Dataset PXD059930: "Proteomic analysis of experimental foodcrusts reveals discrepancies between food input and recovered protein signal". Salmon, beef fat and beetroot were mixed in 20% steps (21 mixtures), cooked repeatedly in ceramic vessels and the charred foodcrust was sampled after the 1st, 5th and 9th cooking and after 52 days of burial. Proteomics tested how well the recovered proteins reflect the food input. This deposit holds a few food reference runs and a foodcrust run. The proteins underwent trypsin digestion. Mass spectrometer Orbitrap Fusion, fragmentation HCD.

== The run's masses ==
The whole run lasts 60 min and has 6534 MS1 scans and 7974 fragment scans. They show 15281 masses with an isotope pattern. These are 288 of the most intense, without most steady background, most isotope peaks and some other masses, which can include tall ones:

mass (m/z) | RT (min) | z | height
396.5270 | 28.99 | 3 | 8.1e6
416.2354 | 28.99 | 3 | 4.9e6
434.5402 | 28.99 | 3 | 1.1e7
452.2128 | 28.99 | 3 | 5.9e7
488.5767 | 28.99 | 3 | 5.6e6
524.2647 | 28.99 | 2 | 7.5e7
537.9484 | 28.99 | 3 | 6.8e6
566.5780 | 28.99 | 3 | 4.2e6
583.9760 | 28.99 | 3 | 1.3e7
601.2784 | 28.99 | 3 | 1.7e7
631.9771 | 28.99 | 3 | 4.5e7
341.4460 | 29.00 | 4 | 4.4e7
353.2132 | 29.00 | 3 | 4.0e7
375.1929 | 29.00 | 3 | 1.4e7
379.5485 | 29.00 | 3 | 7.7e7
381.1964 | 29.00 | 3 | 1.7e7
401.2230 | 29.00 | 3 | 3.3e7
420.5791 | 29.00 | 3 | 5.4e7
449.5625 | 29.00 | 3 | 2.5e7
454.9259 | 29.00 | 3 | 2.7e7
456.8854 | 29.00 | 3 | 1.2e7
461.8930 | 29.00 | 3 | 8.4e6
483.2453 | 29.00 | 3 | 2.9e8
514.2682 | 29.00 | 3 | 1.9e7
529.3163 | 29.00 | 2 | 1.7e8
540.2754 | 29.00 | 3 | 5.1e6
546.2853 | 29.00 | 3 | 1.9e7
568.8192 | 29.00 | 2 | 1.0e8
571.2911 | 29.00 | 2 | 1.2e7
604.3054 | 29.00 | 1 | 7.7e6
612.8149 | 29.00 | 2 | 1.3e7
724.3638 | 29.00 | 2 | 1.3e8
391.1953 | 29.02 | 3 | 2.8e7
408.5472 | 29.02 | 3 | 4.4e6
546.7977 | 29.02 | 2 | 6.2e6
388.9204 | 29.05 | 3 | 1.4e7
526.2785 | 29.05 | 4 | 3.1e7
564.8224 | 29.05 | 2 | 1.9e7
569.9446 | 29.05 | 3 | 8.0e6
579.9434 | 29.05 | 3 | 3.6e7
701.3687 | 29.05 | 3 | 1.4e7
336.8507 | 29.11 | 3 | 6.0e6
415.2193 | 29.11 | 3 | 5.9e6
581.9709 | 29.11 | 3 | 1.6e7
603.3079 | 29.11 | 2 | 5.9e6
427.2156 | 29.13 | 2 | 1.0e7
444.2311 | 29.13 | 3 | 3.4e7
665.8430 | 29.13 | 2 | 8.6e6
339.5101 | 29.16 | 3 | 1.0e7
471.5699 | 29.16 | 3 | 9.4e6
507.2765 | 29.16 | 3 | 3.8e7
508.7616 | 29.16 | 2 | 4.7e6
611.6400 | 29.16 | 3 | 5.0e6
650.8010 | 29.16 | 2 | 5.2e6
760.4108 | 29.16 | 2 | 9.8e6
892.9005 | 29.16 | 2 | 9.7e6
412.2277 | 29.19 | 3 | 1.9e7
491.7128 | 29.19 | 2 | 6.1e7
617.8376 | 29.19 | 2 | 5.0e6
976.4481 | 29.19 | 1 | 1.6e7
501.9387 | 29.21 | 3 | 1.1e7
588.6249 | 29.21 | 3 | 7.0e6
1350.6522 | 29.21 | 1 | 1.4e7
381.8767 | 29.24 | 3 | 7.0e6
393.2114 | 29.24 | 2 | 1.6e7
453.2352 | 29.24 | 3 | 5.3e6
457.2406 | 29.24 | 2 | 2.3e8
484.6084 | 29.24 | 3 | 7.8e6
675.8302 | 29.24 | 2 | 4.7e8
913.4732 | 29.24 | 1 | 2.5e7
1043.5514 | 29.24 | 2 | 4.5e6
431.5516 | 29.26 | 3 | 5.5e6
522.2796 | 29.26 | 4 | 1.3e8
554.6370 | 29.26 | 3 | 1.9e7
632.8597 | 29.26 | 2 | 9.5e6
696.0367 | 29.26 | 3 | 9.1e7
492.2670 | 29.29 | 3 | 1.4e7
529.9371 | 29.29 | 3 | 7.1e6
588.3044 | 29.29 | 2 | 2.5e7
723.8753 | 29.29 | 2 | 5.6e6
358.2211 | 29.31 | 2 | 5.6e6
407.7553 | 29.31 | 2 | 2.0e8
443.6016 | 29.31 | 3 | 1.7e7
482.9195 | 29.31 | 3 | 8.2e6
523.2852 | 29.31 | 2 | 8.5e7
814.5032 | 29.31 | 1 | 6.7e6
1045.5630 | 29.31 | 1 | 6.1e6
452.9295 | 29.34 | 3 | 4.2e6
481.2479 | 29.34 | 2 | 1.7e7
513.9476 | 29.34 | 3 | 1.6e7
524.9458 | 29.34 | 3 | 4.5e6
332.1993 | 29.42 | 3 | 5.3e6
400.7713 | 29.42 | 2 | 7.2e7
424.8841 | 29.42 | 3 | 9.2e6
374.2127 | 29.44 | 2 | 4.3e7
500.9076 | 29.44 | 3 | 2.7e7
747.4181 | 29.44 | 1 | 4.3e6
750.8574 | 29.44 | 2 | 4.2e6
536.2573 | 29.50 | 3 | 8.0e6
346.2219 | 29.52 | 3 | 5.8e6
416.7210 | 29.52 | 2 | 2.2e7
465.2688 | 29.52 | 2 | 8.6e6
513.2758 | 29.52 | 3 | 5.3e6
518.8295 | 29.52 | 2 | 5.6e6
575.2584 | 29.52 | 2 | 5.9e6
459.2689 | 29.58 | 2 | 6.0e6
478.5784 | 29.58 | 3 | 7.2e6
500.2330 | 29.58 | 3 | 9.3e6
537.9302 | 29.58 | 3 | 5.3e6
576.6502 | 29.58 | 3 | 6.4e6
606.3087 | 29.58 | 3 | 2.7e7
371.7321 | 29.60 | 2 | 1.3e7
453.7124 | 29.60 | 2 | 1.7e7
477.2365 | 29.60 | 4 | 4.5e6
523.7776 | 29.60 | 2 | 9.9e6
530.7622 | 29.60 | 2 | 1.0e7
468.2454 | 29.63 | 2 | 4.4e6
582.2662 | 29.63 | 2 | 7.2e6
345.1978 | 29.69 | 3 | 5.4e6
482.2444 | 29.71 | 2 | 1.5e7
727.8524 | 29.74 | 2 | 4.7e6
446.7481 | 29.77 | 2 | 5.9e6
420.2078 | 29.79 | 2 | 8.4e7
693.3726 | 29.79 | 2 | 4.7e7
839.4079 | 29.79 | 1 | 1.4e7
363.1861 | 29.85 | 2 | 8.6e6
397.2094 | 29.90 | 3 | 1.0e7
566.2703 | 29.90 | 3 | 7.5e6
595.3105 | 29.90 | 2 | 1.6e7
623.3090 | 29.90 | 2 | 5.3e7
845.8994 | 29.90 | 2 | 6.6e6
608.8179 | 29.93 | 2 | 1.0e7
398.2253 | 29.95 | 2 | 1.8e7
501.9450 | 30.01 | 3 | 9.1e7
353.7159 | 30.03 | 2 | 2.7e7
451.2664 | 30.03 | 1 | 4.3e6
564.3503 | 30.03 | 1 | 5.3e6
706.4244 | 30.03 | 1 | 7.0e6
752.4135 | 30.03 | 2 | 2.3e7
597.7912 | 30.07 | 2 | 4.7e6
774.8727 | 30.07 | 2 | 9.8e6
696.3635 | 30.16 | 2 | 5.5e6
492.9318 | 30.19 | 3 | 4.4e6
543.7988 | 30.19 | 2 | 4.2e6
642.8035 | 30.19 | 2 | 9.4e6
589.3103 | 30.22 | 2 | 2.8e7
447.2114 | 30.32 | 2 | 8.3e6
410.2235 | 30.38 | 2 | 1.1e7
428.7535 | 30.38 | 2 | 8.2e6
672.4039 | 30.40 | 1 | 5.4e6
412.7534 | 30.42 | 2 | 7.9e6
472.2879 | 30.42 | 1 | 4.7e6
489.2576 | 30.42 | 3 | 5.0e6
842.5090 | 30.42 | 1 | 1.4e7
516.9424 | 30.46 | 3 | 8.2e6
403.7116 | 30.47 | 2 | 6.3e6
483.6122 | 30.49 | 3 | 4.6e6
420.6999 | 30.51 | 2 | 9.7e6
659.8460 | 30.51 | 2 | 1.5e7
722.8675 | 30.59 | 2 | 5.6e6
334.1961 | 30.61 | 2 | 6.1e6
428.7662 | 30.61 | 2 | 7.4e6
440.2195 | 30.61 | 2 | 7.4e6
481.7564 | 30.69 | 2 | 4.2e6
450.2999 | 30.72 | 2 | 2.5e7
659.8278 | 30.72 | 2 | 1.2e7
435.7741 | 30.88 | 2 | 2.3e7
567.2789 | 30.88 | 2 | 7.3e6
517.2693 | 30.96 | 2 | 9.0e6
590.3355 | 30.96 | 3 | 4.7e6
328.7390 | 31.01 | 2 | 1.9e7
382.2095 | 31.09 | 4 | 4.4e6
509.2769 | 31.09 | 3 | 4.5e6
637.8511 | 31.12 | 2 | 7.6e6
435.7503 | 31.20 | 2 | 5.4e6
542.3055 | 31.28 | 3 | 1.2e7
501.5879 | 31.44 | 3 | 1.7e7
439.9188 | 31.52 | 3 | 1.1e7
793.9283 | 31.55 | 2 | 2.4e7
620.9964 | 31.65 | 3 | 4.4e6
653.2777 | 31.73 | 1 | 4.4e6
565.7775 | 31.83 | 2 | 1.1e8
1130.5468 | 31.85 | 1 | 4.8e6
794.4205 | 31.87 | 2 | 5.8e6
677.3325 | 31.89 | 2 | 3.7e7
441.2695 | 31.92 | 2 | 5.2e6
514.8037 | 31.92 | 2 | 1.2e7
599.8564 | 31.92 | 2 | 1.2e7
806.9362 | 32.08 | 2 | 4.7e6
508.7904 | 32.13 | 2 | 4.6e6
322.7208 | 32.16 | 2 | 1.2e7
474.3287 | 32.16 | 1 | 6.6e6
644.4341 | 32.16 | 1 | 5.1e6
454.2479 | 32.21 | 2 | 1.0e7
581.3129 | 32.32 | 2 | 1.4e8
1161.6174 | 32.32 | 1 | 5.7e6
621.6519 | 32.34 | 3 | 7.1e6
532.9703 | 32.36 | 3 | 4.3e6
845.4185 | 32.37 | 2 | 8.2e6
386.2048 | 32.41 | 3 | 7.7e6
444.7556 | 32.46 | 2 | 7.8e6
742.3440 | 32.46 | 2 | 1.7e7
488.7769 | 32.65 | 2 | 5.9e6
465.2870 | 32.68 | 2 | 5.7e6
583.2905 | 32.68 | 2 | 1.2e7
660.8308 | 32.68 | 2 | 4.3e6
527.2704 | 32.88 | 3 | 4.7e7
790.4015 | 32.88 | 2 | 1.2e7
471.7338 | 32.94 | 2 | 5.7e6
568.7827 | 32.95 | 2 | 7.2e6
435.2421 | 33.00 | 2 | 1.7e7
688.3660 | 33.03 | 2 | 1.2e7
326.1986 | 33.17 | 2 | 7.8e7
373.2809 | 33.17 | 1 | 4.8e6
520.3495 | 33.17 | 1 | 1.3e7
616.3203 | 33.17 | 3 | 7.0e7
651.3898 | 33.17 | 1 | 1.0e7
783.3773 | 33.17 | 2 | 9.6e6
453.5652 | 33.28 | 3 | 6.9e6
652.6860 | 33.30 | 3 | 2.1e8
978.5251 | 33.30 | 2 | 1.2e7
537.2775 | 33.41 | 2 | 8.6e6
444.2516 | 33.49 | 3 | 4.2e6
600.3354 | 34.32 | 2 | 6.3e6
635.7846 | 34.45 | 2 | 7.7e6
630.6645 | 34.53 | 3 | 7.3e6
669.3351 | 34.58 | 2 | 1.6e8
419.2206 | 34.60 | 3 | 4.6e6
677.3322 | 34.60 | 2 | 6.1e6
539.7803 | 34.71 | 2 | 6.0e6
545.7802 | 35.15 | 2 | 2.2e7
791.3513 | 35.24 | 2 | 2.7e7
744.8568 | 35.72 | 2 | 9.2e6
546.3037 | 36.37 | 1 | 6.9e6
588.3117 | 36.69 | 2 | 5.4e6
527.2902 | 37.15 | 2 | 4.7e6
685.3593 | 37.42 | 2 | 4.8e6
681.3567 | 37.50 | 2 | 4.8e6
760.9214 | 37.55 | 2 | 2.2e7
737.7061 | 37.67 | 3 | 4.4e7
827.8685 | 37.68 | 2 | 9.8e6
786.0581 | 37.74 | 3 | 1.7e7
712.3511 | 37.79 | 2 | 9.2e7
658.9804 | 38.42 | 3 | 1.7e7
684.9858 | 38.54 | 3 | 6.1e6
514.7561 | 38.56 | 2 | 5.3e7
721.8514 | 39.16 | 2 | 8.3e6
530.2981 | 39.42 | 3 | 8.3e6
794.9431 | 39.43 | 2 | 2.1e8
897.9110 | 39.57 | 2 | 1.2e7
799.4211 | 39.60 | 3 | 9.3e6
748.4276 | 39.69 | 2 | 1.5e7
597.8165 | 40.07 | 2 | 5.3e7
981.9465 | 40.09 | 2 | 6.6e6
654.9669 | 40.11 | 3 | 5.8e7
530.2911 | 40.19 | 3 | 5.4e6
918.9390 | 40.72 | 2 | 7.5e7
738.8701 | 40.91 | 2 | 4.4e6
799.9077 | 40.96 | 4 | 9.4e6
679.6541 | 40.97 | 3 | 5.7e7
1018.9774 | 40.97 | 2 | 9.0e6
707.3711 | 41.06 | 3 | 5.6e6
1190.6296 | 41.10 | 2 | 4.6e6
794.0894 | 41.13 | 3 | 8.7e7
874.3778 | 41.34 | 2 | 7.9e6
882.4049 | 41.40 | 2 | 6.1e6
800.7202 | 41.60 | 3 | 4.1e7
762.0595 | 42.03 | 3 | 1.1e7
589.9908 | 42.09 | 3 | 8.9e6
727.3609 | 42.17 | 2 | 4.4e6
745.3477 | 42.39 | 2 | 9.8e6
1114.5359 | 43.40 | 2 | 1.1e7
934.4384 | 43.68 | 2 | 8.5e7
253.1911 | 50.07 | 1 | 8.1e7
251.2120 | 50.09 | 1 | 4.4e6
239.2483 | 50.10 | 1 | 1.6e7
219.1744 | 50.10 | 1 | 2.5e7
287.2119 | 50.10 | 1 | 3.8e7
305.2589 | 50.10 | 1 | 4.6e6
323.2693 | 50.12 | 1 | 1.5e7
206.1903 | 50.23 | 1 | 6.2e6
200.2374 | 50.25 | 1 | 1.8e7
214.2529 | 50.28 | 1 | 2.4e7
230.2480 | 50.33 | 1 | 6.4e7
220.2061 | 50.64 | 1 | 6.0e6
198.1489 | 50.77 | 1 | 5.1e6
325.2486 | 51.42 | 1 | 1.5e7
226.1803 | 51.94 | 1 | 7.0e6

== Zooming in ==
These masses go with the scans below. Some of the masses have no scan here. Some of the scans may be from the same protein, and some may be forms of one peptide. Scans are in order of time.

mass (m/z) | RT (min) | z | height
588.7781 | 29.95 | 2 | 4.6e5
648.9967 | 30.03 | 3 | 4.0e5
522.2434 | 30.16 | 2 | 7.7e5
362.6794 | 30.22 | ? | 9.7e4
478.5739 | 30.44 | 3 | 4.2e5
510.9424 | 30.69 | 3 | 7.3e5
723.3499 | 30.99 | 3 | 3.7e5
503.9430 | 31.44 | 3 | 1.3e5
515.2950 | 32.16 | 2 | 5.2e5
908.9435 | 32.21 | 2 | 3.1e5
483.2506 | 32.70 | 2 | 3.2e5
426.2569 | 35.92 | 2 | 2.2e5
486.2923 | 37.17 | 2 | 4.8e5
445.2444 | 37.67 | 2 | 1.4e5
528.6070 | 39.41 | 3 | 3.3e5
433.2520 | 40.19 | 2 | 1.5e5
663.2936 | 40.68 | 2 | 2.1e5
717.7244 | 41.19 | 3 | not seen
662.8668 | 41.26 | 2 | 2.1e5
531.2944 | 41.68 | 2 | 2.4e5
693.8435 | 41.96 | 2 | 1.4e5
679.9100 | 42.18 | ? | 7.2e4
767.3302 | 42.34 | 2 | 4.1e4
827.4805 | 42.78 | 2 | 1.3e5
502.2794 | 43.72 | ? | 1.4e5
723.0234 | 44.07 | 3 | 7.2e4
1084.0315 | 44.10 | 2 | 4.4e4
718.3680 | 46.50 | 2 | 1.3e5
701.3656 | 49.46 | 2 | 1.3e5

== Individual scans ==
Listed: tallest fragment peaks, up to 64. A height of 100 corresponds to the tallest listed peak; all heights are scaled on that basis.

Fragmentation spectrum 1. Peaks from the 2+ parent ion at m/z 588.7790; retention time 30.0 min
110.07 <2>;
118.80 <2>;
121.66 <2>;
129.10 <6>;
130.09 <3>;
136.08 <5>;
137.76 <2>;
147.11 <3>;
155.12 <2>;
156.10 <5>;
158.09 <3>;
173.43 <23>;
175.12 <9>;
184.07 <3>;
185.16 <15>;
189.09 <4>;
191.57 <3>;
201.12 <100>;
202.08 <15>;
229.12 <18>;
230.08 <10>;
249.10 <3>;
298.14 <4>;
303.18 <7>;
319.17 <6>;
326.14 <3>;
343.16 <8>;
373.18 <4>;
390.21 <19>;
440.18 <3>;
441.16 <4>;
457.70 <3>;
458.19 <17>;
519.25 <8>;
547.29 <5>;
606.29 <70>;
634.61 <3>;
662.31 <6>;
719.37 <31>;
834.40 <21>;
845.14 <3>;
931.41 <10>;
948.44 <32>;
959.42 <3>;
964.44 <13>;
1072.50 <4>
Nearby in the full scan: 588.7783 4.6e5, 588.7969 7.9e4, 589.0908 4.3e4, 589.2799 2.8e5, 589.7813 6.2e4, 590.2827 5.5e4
Annotation: y1 (175.12), y3 (303.18), y4 (390.21), y5 (519.25), y6 (606.29), y7 (719.37), y8 (834.40), y9 (948.44), b2 (229.12), b3 (343.16), b4 (458.19), b9 (931.41), y1-NH3 (158.09), y4-NH3 (373.18), b3-NH3 (326.14), b4-H2O (440.18), b4-NH3 (441.16), a2 (201.12), int(ND) (230.08)
What it could be:
* DINDISESGAR, probability 0.99
From: Ryanodine receptor 3 isoform X1 (LOC106571102, A0ABM3CY86, Salmo salar)

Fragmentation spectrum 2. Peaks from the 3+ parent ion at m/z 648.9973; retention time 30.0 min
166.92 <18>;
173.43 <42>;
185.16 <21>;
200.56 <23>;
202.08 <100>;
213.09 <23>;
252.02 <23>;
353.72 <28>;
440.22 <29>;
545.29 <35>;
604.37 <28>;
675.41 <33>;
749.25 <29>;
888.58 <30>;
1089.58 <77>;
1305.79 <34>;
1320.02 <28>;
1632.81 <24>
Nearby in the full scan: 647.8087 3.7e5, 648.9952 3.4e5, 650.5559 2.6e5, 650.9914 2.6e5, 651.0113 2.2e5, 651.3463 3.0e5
Annotation: y5 (604.37), y6 (675.41), y10 (1089.58), y10 2+ (545.29), b5 (440.22)
What it could be:
* PGLGDVSETPDTTATVEKK, probability 0.60
From: Ryanodine receptor 3 isoform X1 (LOC106571102, A0ABM3CY86, Salmo salar), if the peptide is right

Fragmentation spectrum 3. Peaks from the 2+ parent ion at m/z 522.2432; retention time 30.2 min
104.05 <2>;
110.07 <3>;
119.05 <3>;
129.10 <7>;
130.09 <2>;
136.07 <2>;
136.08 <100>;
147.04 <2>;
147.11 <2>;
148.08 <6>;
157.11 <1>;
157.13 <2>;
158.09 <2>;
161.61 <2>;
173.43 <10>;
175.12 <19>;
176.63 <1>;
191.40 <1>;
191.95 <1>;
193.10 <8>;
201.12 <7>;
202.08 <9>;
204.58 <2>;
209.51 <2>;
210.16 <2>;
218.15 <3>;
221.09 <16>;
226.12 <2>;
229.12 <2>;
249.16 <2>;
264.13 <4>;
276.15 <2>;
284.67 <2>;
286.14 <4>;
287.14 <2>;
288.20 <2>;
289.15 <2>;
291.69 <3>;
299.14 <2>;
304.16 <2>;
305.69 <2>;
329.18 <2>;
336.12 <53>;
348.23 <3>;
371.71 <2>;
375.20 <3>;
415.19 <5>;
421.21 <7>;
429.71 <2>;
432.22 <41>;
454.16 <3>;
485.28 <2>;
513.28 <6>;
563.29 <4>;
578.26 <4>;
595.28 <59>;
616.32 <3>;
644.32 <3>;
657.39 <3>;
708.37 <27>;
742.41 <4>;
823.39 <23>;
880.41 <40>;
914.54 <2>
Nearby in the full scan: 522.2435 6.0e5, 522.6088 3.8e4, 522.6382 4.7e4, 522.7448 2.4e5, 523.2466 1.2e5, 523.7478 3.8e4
Annotation: y1 (175.12), y2 (304.16), y3 (375.20), y4 (432.22), y5 (595.28), y6 (708.37), y7 (823.39), y8 (880.41), b2 (221.09), b3 (336.12), y1-H2O (157.11), y1-NH3 (158.09), y2-NH3 (287.14), y4-NH3 (415.19), y5-NH3 (578.26), a2 (193.10), int(DL-CO) (201.12), int(DL) (229.12), int(GDL) (286.14), immonium Y (136.08)
What it could be:
* YGDLYGAER, probability 0.99
From: Ryanodine receptor 3 isoform X1 (LOC106571102, A0ABM3CY86, Salmo salar)

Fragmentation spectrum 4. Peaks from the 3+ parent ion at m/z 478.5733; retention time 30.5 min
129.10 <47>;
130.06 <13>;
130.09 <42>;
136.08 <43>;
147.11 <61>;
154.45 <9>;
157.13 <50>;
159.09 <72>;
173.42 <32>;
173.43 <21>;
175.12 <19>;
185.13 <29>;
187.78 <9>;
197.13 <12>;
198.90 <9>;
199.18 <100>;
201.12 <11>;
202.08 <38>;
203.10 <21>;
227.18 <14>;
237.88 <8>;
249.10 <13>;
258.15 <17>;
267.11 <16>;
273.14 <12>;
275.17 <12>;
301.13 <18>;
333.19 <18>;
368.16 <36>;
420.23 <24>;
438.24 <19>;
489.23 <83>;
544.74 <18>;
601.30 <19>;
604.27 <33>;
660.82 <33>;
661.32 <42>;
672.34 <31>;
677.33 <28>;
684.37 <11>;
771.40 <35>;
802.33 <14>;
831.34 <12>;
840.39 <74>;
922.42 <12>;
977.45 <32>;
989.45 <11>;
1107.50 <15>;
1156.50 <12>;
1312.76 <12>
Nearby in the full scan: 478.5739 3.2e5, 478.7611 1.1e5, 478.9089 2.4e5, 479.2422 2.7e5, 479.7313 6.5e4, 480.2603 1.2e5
Annotation: y1 (147.11), y2 (333.19), y3 (420.23), y5 (677.33), y6 (840.39), y7 (977.45), y7 2+ (489.23), y9 2+ (604.27), y10 2+ (660.82), b2 (227.18), y1-H2O (129.10), y1-NH3 (130.09), y8-H2O 2+ (544.74), a2 (199.18), int(EH-H2O) (249.10), int(EH) (267.11), int(HY-CO) (273.14), int(HY) (301.13), int(TEH) (368.16), immonium Y (136.08), immonium W (159.09), y10 2+ isotope (661.32)
What it could be:
* LLTEHYEQSWK, probability 0.99
From: Ryanodine receptor 3 isoform X1 (LOC106571102, A0ABM3CY86, Salmo salar)

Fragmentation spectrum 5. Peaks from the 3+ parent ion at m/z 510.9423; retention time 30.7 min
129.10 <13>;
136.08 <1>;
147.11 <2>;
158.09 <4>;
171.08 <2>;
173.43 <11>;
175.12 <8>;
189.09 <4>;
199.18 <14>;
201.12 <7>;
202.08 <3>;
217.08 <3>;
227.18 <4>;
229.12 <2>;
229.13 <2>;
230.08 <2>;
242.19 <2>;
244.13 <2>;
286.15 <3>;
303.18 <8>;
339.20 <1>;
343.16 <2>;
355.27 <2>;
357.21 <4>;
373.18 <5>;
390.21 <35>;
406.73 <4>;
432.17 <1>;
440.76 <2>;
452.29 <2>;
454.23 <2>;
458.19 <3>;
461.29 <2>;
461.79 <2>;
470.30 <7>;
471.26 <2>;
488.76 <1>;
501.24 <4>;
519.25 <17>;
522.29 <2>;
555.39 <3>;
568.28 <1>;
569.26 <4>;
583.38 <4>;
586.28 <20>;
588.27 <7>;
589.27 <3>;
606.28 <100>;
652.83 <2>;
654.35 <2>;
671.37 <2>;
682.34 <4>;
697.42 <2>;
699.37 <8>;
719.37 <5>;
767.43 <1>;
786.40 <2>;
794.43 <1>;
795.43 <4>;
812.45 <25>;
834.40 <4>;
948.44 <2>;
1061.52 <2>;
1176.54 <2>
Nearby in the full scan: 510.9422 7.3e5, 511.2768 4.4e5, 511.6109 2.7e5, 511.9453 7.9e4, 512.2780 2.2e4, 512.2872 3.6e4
Against scan 1, this peptide measures about 354.26 Da heavier. Recurring here: that scan's y1, y3, y4, y5, y6, y7, y8 and y9. Shifted by that mass: that scan's b2 to 583.38 (b5 here), b3 to 697.42 (b6 here), b4 to 812.45 (b7 here).
Annotation: y1 (175.12), y3 (303.18), y4 (390.21), y5 (519.25), y6 (606.28), y7 (719.37), y8 (834.40), y9 (948.44), y10 (1061.52), y11 (1176.54), y12 2+ (652.83), b2 (227.18), b3 (355.27), b4 (470.30), b5 (583.38), b6 (697.42), b7 (812.45), b7 2+ (406.73), y1-NH3 (158.09), y2-NH3 (229.13), y3-NH3 (286.15), y4-NH3 (373.18), y5-H2O (501.24), y6-H2O (588.27), b4-H2O (452.29), b7-H2O (794.43), b7-NH3 (795.43), a2 (199.18), a5 (555.39), int(SE-CO) (189.09), int(IS) (201.12), int(SE) (217.08), int(DI) (229.12), int(ND) (230.08), int(LK) (242.19), int(KD) (244.13), int(DIN) (343.16), int(LKD) (357.21), int(DIND) (458.19), int(KDIN) (471.26)
What it could be:
* LLKDINDISESGAR, probability 0.99
From: Ryanodine receptor 3 isoform X1 (LOC106571102, A0ABM3CY86, Salmo salar)

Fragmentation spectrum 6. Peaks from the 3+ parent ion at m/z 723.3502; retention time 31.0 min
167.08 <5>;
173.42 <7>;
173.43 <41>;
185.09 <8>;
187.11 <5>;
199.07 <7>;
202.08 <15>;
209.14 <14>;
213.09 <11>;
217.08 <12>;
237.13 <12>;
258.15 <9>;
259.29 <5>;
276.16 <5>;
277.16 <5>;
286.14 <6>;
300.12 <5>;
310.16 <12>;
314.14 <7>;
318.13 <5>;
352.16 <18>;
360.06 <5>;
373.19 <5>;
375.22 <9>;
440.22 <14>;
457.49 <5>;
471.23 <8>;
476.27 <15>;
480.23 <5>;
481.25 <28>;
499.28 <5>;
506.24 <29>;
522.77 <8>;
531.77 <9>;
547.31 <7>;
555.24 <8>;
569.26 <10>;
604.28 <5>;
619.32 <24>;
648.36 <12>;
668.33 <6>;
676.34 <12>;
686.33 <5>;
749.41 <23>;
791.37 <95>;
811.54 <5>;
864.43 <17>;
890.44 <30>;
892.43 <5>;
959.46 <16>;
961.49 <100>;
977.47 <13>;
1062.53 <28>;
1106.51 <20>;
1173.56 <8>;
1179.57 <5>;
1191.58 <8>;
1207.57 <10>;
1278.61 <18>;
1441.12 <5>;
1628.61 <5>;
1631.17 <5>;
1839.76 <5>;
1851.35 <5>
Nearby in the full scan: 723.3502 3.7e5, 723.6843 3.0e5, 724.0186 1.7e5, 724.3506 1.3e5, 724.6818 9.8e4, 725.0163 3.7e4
Annotation: y2 (276.16), y3 (375.22), y4 (476.27), y5 (547.31), y6 (648.36), y7 (749.41), y8 (864.43), y9 (961.49), y9 2+ (481.25), y10 (1062.53), y10 2+ (531.77), y11 (1191.58), y12 (1278.61), b2 (237.13), b3 (352.16), b5 (506.24), b6 (619.32), b6 2+ (310.16), b7 (676.34), b8 (791.37), b9 (890.44), b10 (977.47), b11 (1106.51), b12 (1207.57), b12 2+ (604.28), y2-H2O (258.15), y10-H2O 2+ (522.77), y11-H2O (1173.56), b10-H2O (959.46), b10-H2O 2+ (480.23), a2 (209.14), a12 (1179.57), int(DP-CO) (185.09), int(VS) (187.11), int(SE-H2O) (199.07), int(DP) (213.09), int(SE) (217.08), int(LGD) (286.14), int(SET-H2O) (300.12), int(TPD) (314.14), int(SET) (318.13), int(PGLGD) (440.22)
What it could be:
* HVDPGLGDVSETPDTTATVEK, probability 0.99
From: Ryanodine receptor 3 isoform X1 (LOC106571102, A0ABM3CY86, Salmo salar)

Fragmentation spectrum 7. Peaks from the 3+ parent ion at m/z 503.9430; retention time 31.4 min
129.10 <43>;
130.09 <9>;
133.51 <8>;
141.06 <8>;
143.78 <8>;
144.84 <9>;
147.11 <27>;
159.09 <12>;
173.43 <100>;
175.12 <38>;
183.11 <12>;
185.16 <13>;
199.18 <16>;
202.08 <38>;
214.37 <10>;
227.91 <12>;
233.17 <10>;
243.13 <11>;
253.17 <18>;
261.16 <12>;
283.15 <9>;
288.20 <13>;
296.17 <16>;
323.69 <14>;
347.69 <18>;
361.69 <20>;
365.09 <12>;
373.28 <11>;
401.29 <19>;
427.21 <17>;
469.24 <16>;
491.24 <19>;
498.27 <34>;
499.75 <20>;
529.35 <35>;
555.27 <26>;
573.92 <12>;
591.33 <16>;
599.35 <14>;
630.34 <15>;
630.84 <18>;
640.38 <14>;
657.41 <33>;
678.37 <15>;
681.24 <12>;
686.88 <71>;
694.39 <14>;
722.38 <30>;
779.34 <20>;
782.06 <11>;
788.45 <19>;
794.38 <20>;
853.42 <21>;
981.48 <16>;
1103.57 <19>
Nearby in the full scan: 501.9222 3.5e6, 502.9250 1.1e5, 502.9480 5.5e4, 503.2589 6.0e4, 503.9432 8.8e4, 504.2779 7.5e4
Annotation: y1 (175.12), y2 (288.20), y3 (401.29), y4 (529.35), y5 (657.41), y6 (788.45), y9 (1103.57), y10 2+ (630.34), y11 2+ (686.88), b5 (591.33), b5 2+ (296.17), b6 (722.38), b6 2+ (361.69), b7 (853.42), b7 2+ (427.21), b8 (981.48), b8 2+ (491.24), b9 2+ (555.27), y5-NH3 (640.38), y11-NH3 2+ (678.37), a6 (694.39), prec-NH3 3+ (498.27), y10 2+ isotope (630.84)
What it could be:
* HLRPSMMQQLLR, probability 0.99
From: Ryanodine receptor 3 isoform X1 (LOC106571102, A0ABM3CY86, Salmo salar)

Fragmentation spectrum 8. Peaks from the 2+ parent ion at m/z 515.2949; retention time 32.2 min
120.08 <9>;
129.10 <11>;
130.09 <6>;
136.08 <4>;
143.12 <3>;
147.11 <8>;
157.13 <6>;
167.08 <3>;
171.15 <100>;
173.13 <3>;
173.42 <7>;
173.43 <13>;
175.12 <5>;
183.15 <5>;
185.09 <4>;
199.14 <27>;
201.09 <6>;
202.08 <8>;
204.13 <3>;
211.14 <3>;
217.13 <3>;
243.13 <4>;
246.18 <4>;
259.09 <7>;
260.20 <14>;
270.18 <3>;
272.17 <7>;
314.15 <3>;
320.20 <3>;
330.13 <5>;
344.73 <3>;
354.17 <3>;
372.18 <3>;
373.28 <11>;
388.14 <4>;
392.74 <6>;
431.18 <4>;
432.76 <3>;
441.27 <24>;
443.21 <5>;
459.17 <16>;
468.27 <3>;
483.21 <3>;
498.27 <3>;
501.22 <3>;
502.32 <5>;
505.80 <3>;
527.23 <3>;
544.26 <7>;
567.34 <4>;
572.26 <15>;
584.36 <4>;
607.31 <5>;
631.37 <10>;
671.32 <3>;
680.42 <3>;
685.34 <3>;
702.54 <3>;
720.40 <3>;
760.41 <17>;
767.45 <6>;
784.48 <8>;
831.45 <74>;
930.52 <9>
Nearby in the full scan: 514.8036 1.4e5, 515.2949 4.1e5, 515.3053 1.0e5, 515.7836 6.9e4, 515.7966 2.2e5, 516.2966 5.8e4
Annotation: y1 (147.11), y2 (260.20), y3 (373.28), y4 (502.32), y5 (631.37), y6 (760.41), y7 (831.45), y8 (930.52), b2 (199.14), b3 (270.18), y1-H2O (129.10), y1-NH3 (130.09), a2 (171.15), int(AE) (201.09), int(EL) (243.13), int(EE) (259.09), int(AEE) (330.13), int(EEL-H2O) (354.17), int(EEL) (372.18), int(EEE) (388.14), int(AEEE) (459.17), int(EEEL) (501.22)
What it could be:
* VVAEEELLK, probability 0.99
From: Ryanodine receptor 3 isoform X1 (LOC106571102, A0ABM3CY86, Salmo salar)

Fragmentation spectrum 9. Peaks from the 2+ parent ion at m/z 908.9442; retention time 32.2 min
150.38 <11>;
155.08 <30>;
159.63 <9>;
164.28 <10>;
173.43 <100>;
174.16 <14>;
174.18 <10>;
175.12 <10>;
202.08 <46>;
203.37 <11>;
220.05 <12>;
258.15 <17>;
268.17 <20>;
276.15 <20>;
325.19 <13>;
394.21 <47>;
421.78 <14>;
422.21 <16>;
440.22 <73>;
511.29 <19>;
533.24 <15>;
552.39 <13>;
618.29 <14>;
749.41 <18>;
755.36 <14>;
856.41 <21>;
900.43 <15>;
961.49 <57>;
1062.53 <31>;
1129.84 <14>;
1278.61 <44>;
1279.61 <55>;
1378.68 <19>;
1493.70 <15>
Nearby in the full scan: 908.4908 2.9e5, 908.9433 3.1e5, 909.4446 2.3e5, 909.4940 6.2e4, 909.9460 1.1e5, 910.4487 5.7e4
Compared with scan 6, the neutral mass is about 351.15 Da lighter. Shared peaks include scan 6's y2, y7, y9, y10 and y12. Moved by the same mass: that scan's b5 to 155.08 (b2 here), b6 to 268.17 (b3 here), b7 to 325.19 (b4 here), b8 to 440.22 (b5 here), b11 to 755.36 (b8 here).
Annotation: y2 (276.15), y7 (749.41), y9 (961.49), y10 (1062.53), y12 (1278.61), b2 (155.08), b3 (268.17), b4 (325.19), b5 (440.22), b8 (755.36), b9 (856.41), y2-H2O (258.15), b5-H2O (422.21), prec-NH3 2+ (900.43), y12 isotope (1279.61)
What it could be:
* PGLGDVSETPDTTATVEK, probability 0.99
From: Ryanodine receptor 3 isoform X1 (LOC106571102, A0ABM3CY86, Salmo salar)

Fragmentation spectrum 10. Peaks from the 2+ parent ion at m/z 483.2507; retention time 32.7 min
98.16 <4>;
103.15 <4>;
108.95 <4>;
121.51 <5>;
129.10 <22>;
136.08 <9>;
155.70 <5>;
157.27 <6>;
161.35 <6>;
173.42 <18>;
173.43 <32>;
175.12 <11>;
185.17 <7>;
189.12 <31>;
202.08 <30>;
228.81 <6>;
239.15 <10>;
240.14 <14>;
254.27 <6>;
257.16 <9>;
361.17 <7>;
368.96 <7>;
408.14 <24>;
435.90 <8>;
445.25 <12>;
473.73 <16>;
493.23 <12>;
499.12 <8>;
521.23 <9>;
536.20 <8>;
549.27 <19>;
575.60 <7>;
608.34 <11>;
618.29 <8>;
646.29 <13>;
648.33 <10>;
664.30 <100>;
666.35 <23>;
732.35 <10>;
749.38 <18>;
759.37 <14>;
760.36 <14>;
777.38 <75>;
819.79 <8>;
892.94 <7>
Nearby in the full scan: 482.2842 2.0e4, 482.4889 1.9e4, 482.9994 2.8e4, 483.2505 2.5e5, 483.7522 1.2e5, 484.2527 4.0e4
Annotation: y2 (189.12), b2 (257.16), b4 (549.27), b5 (664.30), b6 (777.38), b2-H2O (239.15), b2-NH3 (240.14), b5-H2O (646.29), b6-H2O (759.37), a6 (749.38), int(YED) (408.14), int(YEDL) (521.23), int(QYED) (536.20), immonium Y (136.08)
What it could be:
* KQYEDLLG, probability 0.98
From: Ryanodine receptor 3 isoform X1 (LOC106571102, A0ABM3CY86, Salmo salar)

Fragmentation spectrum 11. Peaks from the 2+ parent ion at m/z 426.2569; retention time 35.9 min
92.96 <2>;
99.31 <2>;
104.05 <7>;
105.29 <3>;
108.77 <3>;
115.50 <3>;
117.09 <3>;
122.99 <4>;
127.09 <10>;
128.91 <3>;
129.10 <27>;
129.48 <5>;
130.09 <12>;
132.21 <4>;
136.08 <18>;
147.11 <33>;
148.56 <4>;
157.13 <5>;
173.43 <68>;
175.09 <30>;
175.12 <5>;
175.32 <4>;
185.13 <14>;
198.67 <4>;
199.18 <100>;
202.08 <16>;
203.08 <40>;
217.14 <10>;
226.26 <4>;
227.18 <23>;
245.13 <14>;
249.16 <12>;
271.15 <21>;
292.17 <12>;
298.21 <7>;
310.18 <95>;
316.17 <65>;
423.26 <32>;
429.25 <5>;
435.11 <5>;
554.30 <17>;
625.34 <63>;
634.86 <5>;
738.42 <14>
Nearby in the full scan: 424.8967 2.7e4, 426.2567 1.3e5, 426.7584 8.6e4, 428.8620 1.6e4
Annotation: y1 (147.11), y2 (310.18), y3 (423.26), y4 (554.30), y5 (625.34), y6 (738.42), b2 (227.18), b3 (298.21), b4 (429.25), y1-H2O (129.10), y1-NH3 (130.09), y2-H2O (292.17), a2 (199.18), int(LA-CO) (157.13), int(AM-CO) (175.09), int(LA) (185.13), int(AM) (203.08), int(ML-CO) (217.14), int(ML) (245.13), int(LAM) (316.17), immonium M (104.05), immonium Y (136.08)
What it could be:
* LLAMLYK, probability 0.99
From: Ryanodine receptor 3 isoform X1 (LOC106571102, A0ABM3CY86, Salmo salar)

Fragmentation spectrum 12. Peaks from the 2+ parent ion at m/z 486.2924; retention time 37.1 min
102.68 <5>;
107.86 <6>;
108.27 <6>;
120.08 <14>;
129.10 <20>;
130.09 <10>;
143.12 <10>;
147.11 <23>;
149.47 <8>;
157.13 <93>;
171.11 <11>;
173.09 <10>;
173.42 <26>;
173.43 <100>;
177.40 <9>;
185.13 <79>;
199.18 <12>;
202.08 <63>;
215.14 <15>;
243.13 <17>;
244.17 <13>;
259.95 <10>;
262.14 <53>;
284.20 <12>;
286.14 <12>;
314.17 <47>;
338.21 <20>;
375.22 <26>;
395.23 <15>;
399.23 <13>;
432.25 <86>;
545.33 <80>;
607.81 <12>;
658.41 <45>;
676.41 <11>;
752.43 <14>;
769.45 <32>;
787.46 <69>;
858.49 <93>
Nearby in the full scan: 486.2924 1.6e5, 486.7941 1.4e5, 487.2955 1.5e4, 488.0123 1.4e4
Annotation: y1 (147.11), y2 (262.14), y3 (375.22), y4 (432.25), y5 (545.33), y6 (658.41), y7 (787.46), y8 (858.49), b2 (185.13), b3 (314.17), y1-H2O (129.10), y1-NH3 (130.09), y7-H2O (769.45), a2 (157.13), int(LG-CO) (143.12), int(LG) (171.11), int(EL-CO) (215.14), int(EL) (243.13), int(LLG) (284.20), int(GLD) (286.14), int(LGLD) (399.23)
What it could be:
* IAELLGLDK, probability 0.99
From: Ryanodine receptor 3 isoform X1 (LOC106571102, A0ABM3CY86, Salmo salar)

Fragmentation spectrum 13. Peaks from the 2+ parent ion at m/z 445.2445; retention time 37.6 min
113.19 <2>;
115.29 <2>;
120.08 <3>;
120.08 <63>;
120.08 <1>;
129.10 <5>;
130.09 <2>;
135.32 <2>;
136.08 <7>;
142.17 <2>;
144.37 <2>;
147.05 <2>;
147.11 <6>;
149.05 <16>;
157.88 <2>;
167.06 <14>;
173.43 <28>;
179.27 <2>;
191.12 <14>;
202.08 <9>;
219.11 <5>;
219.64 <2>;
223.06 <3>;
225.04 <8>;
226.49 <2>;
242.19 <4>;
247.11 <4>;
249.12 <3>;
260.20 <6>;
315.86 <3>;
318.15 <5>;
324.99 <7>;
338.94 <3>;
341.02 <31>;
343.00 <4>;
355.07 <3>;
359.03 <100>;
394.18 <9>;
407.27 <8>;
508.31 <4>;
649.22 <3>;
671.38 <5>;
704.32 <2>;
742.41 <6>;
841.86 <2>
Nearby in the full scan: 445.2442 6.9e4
Annotation: y1 (147.11), y2 (260.20), y3 (407.27), y4 (508.31), y5 (671.38), y6 (742.41), b2 (219.11), y1-H2O (129.10), y1-NH3 (130.09), y2-H2O (242.19), a2 (191.12), immonium F (120.08), immonium Y (136.08)
What it could be:
* FAYTFLK, probability 0.99
From: Ryanodine receptor 3 isoform X1 (LOC106571102, A0ABM3CY86, Salmo salar)

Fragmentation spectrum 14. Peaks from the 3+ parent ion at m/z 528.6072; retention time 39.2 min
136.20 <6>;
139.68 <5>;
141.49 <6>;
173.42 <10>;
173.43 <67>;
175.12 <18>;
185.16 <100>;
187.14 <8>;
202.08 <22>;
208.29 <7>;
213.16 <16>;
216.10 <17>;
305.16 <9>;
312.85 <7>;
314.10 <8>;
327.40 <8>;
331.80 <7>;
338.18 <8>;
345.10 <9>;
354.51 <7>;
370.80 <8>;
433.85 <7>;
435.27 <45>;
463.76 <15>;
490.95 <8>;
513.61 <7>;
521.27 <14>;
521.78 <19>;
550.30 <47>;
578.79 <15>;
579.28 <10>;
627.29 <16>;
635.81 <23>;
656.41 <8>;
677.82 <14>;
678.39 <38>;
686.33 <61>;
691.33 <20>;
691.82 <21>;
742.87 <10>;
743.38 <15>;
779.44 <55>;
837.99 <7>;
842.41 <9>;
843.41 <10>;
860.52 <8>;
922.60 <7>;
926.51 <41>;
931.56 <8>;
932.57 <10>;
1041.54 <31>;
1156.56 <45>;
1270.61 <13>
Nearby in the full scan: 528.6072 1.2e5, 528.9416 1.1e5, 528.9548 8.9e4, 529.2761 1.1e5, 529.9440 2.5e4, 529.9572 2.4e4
Annotation: y1 (175.12), y3 (435.27), y4 (550.30), y5 (678.39), y6 (779.44), y7 (926.51), y7 2+ (463.76), y8 (1041.54), y8 2+ (521.27), y9 (1156.56), y9 2+ (578.79), y10 (1270.61), y10 2+ (635.81), y11 2+ (686.33), y12 2+ (742.87), b2 (213.16), y2-NH3 (305.16), y10-NH3 2+ (627.29), y11-NH3 2+ (677.82), a2 (185.16), int(TN) (216.10), int(NDD) (345.10), y12 2+ isotope (743.38)
What it could be:
* VLTNDDFTKDLFR, probability 0.99
From: Ryanodine receptor 3 isoform X1 (LOC106571102, A0ABM3CY86, Salmo salar)

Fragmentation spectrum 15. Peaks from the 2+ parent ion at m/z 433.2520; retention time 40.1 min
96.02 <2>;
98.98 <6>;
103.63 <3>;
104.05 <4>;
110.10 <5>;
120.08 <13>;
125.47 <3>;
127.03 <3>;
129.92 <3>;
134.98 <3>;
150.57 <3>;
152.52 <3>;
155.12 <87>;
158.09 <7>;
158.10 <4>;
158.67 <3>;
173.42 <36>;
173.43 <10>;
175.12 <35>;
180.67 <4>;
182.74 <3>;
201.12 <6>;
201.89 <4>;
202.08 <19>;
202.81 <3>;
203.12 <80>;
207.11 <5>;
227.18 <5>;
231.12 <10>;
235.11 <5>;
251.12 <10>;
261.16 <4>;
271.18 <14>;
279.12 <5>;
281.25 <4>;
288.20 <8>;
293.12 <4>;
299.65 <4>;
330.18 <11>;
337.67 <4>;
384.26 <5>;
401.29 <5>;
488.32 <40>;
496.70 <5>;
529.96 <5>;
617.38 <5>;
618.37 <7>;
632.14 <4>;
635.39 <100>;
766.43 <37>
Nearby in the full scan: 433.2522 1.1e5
Annotation: y1 (175.12), y2 (288.20), y3 (401.29), y4 (488.32), y5 (635.39), y6 (766.43), b2 (231.12), y1-NH3 (158.09), y2-NH3 (271.18), y3-NH3 (384.26), y5-H2O (617.38), y5-NH3 (618.37), a2 (203.12), int(SL) (201.12), int(FS-CO) (207.11), int(LL) (227.18), int(FS) (235.11), int(MF-CO) (251.12), int(MF) (279.12), immonium M (104.05), immonium F (120.08)
What it could be:
* VMFSLLR, probability 0.99
From: Ryanodine receptor 3 isoform X1 (LOC106571102, A0ABM3CY86, Salmo salar)

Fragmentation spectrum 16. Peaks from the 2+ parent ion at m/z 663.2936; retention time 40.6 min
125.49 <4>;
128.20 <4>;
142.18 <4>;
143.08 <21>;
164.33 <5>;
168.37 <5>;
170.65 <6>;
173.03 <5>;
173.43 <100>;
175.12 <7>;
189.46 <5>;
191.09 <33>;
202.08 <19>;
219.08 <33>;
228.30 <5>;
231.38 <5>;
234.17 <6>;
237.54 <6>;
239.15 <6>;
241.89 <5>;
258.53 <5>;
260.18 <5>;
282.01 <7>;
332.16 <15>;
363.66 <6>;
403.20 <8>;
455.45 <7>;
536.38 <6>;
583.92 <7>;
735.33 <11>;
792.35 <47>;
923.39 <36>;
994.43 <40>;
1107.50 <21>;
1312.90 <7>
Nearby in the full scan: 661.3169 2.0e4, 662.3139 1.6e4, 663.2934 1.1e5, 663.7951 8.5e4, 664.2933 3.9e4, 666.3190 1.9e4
Annotation: y1 (175.12), y5 (735.33), y6 (792.35), y7 (923.39), y8 (994.43), y9 (1107.50), b2 (219.08), b3 (332.16), b4 (403.20), a2 (191.09)
What it could be:
* SMLAMGWNMER, probability 0.99
From: Ryanodine receptor 3 isoform X1 (LOC106571102, A0ABM3CY86, Salmo salar)

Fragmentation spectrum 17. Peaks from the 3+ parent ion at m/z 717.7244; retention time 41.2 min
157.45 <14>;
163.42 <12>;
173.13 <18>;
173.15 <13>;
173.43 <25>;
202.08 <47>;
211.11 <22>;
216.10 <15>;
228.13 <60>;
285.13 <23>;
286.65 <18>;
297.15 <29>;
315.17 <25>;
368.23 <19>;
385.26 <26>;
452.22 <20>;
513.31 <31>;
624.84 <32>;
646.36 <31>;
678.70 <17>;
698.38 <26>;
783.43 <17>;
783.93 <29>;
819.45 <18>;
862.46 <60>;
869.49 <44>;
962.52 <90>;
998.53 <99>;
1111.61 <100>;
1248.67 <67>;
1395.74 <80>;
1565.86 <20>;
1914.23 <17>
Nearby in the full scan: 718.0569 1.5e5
Annotation: y3 (385.26), y4 (513.31), y7 (869.49), y8 (998.53), y9 (1111.61), y10 (1248.67), y10 2+ (624.84), y11 (1395.74), y11 2+ (698.38), y13 (1565.86), y13 2+ (783.43), y15 2+ (862.46), y17 2+ (962.52), b2 (228.13), b3 (315.17), y3-NH3 (368.23), b2-NH3 (211.11), b3-H2O (297.15), int(QS) (216.10), int(FH) (285.13), y13 2+ isotope (783.93)
What it could be:
* VQSISAAVFHLEQVEQPLR, probability 0.99
From: Ryanodine receptor 3 isoform X1 (LOC106571102, A0ABM3CY86, Salmo salar)

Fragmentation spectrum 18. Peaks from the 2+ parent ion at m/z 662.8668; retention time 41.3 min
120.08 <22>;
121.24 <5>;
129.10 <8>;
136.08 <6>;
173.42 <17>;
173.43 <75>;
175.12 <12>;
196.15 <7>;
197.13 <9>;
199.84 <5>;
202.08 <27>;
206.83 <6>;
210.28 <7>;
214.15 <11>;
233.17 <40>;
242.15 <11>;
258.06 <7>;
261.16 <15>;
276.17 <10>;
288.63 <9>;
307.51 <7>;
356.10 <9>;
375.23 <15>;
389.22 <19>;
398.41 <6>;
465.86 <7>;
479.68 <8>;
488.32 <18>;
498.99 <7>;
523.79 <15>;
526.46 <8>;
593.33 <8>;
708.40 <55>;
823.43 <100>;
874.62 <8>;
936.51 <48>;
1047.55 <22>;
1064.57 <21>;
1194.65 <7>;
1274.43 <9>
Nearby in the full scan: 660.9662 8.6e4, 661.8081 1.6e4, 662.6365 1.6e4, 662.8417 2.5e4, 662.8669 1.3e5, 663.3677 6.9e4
Annotation: y1 (175.12), y2 (276.17), y3 (375.23), y4 (488.32), y6 (708.40), y7 (823.43), y8 (936.51), y9 (1064.57), b2 (261.16), b3 (389.22), y9-NH3 (1047.55), y9-H2O 2+ (523.79), a2 (233.17), int(LQ-CO) (214.15), int(LQ) (242.15), immonium F (120.08), immonium Y (136.08)
What it could be:
* FLQIN[+0.9840]GYIVTR, probability 0.99
From: Ryanodine receptor 3 isoform X1 (LOC106571102, A0ABM3CY86, Salmo salar)

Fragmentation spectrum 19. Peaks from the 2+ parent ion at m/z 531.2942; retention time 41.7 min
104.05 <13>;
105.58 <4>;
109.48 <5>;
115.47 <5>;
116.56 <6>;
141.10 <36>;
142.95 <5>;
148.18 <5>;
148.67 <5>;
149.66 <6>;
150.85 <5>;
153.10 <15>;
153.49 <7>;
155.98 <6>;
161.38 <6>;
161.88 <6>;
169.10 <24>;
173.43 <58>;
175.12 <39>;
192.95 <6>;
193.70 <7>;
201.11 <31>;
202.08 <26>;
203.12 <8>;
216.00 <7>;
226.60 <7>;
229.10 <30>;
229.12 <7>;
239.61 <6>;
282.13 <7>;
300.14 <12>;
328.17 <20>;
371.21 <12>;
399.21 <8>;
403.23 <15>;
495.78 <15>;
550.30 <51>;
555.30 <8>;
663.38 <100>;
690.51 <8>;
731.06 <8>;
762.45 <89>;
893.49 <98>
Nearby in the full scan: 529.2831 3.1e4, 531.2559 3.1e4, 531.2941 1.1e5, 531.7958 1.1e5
Annotation: y1 (175.12), y3 (403.23), y4 (550.30), y5 (663.38), y6 (762.45), y7 (893.49), y8 2+ (495.78), b2 (169.10), b3 (300.14), b4 (399.21), b3-H2O (282.13), a2 (141.10), a4 (371.21), int(PM-CO) (201.11), int(PM) (229.10), int(LD) (229.12), int(PMV) (328.17), immonium M (104.05)
What it could be:
* APMVLFLDR, probability 0.99
From: Ryanodine receptor 3 isoform X1 (LOC106571102, A0ABM3CY86, Salmo salar)

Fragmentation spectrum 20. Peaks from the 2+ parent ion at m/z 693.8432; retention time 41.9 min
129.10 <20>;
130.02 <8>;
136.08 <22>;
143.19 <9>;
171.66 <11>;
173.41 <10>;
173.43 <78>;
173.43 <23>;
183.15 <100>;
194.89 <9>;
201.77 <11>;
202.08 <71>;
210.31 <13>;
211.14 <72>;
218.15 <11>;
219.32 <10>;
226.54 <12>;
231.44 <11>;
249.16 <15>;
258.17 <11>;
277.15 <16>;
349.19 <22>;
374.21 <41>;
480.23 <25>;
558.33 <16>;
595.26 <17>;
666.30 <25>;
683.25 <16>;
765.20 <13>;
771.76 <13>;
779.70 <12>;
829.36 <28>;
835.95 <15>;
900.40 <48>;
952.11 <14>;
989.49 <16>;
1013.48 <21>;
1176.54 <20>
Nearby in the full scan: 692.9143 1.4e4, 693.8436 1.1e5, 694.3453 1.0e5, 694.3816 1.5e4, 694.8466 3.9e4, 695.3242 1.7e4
Annotation: y2 (218.15), y3 (349.19), y4 (480.23), y5 (595.26), y6 (666.30), y7 (829.36), y8 (900.40), y9 (1013.48), y10 (1176.54), b2 (211.14), b3 (374.21), b5 (558.33), y1-H2O (129.10), a2 (183.15), int(LY-CO) (249.16), int(LY) (277.15), immonium Y (136.08)
What it could be:
* PLYIAYADMMAK, probability 0.99
From: Ryanodine receptor 3 isoform X1 (LOC106571102, A0ABM3CY86, Salmo salar)

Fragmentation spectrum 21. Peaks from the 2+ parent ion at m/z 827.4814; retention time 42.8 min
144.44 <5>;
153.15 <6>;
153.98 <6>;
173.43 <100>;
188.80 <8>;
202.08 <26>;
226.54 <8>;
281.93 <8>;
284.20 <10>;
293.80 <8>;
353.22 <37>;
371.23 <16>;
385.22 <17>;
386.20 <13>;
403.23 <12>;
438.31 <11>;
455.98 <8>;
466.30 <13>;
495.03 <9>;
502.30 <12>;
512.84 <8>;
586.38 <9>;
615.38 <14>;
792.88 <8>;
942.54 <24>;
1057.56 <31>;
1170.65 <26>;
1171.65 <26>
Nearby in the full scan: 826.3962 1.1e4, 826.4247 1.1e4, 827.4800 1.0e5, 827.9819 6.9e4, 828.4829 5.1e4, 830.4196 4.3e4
Annotation: y3 (403.23), y4 (502.30), y5 (615.38), y9 (942.54), y10 (1057.56), y11 (1170.65), b3 (284.20), b4 (371.23), y3-H2O (385.22), y3-NH3 (386.20), b4-H2O (353.22), b5-H2O (466.30), y11 isotope (1171.65)
What it could be:
* LGISILN[+0.9840]GGNVLVQQK, probability 0.90
From: Ryanodine receptor 3 isoform X1 (LOC106571102, A0ABM3CY86, Salmo salar)

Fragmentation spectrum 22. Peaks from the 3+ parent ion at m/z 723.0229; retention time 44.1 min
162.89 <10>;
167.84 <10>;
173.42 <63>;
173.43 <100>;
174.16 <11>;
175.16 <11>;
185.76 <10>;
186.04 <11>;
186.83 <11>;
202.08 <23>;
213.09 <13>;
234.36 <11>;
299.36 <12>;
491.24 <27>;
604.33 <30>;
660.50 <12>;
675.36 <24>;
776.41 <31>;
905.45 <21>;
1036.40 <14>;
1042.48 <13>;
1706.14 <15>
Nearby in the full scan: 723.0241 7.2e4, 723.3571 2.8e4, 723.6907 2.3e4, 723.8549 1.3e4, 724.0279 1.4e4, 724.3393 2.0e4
Annotation: y4 (491.24), y5 (604.33), y6 (675.36), y7 (776.41), y8 (905.45)
What it could be:
* ASASLDTDVLSTTETALAMNR, probability 0.90
From: Ryanodine receptor 3 isoform X1 (LOC106571102, A0ABM3CY86, Salmo salar)

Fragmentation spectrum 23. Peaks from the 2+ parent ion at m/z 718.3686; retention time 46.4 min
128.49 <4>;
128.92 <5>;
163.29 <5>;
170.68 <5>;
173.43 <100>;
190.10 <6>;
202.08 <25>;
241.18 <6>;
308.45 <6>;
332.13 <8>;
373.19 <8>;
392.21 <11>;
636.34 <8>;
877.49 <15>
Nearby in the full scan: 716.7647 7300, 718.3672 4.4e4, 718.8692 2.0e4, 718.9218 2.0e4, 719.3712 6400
Annotation: y4 (392.21), y6 (636.34), y8 (877.49)
What it could be:
* GAAEMVLQMISASK, probability 0.60
From: Ryanodine receptor 3 isoform X1 (LOC106571102, A0ABM3CY86, Salmo salar), if the peptide is right

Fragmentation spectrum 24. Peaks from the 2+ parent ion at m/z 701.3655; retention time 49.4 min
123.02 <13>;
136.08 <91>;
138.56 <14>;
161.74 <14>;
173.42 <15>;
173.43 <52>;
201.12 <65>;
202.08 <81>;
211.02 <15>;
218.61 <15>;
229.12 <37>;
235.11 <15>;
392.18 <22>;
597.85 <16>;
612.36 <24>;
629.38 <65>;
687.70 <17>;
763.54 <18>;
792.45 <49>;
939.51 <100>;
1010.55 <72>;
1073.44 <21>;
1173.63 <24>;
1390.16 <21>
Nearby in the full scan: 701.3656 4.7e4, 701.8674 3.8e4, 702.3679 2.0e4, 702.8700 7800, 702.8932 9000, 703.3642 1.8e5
Annotation: y5 (629.38), y6 (792.45), y7 (939.51), y8 (1010.55), y9 (1173.63), b2 (229.12), b3 (392.18), y5-NH3 (612.36), a2 (201.12), int(YA) (235.11), immonium Y (136.08)
What it could be:
* DLYAFYPMLIR, probability 0.99
From: Ryanodine receptor 3 isoform X1 (LOC106571102, A0ABM3CY86, Salmo salar)

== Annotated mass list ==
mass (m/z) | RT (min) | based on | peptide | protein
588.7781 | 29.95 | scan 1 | DINDISESGAR | Ryanodine receptor 3 isoform X1 (A0ABM3CY86)
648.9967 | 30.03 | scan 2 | PGLGDVSETPDTTATVEKK (uncertain) | Ryanodine receptor 3 isoform X1 (A0ABM3CY86), if the peptide is right
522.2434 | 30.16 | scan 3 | YGDLYGAER | Ryanodine receptor 3 isoform X1 (A0ABM3CY86)
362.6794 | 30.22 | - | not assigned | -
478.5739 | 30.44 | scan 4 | LLTEHYEQSWK | Ryanodine receptor 3 isoform X1 (A0ABM3CY86)
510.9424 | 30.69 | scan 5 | LLKDINDISESGAR | Ryanodine receptor 3 isoform X1 (A0ABM3CY86)
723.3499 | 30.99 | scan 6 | HVDPGLGDVSETPDTTATVEK | Ryanodine receptor 3 isoform X1 (A0ABM3CY86)
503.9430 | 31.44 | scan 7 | HLRPSMMQQLLR | Ryanodine receptor 3 isoform X1 (A0ABM3CY86)
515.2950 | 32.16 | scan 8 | VVAEEELLK | Ryanodine receptor 3 isoform X1 (A0ABM3CY86)
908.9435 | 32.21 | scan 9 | PGLGDVSETPDTTATVEK | Ryanodine receptor 3 isoform X1 (A0ABM3CY86)
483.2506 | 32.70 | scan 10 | KQYEDLLG | Ryanodine receptor 3 isoform X1 (A0ABM3CY86)
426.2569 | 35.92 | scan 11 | LLAMLYK | Ryanodine receptor 3 isoform X1 (A0ABM3CY86)
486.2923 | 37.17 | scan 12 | IAELLGLDK | Ryanodine receptor 3 isoform X1 (A0ABM3CY86)
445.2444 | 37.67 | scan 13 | FAYTFLK | Ryanodine receptor 3 isoform X1 (A0ABM3CY86)
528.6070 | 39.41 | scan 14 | VLTNDDFTKDLFR | Ryanodine receptor 3 isoform X1 (A0ABM3CY86)
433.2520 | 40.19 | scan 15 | VMFSLLR | Ryanodine receptor 3 isoform X1 (A0ABM3CY86)
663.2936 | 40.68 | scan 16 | SMLAMGWNMER | Ryanodine receptor 3 isoform X1 (A0ABM3CY86)
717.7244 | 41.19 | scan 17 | VQSISAAVFHLEQVEQPLR | Ryanodine receptor 3 isoform X1 (A0ABM3CY86)
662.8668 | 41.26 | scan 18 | FLQIN[+0.9840]GYIVTR | Ryanodine receptor 3 isoform X1 (A0ABM3CY86)
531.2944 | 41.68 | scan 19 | APMVLFLDR | Ryanodine receptor 3 isoform X1 (A0ABM3CY86)
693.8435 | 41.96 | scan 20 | PLYIAYADMMAK | Ryanodine receptor 3 isoform X1 (A0ABM3CY86)
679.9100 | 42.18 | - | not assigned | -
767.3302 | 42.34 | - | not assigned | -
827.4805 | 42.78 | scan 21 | LGISILN[+0.9840]GGNVLVQQK | Ryanodine receptor 3 isoform X1 (A0ABM3CY86)
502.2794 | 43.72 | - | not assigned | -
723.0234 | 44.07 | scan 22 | ASASLDTDVLSTTETALAMNR | Ryanodine receptor 3 isoform X1 (A0ABM3CY86)
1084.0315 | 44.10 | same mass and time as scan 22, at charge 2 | ASASLDTDVLSTTETALAMNR | Ryanodine receptor 3 isoform X1 (A0ABM3CY86)
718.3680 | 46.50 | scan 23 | GAAEMVLQMISASK (uncertain) | Ryanodine receptor 3 isoform X1 (A0ABM3CY86), if the peptide is right
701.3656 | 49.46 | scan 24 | DLYAFYPMLIR | Ryanodine receptor 3 isoform X1 (A0ABM3CY86)

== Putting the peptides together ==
- Scans 1, 3, 4, 5, 6, 7, 8, 9, 10, 11, 12, 13, 14, 15, 16, 17, 18, 19, 20, 21, 22 and 24: 22 peptides of Ryanodine receptor 3 isoform X1 (LOC106571102, A0ABM3CY86, Salmo salar). These scans cover residues 1940-1946, 1994-2000, 2376-2384, 2408-2428, 2489-2500, 2519-2529, 2691-2701, 2802-2812, 2828-2834, 3122-3135, 3240-3248, 3272-3282, 3457-3475, 3583-3594, 3660-3675, 3733-3745, 4300-4320, 4542-4559 and 4843-4850 of its 4850 residues. Scans 2 and 23 may belong here too.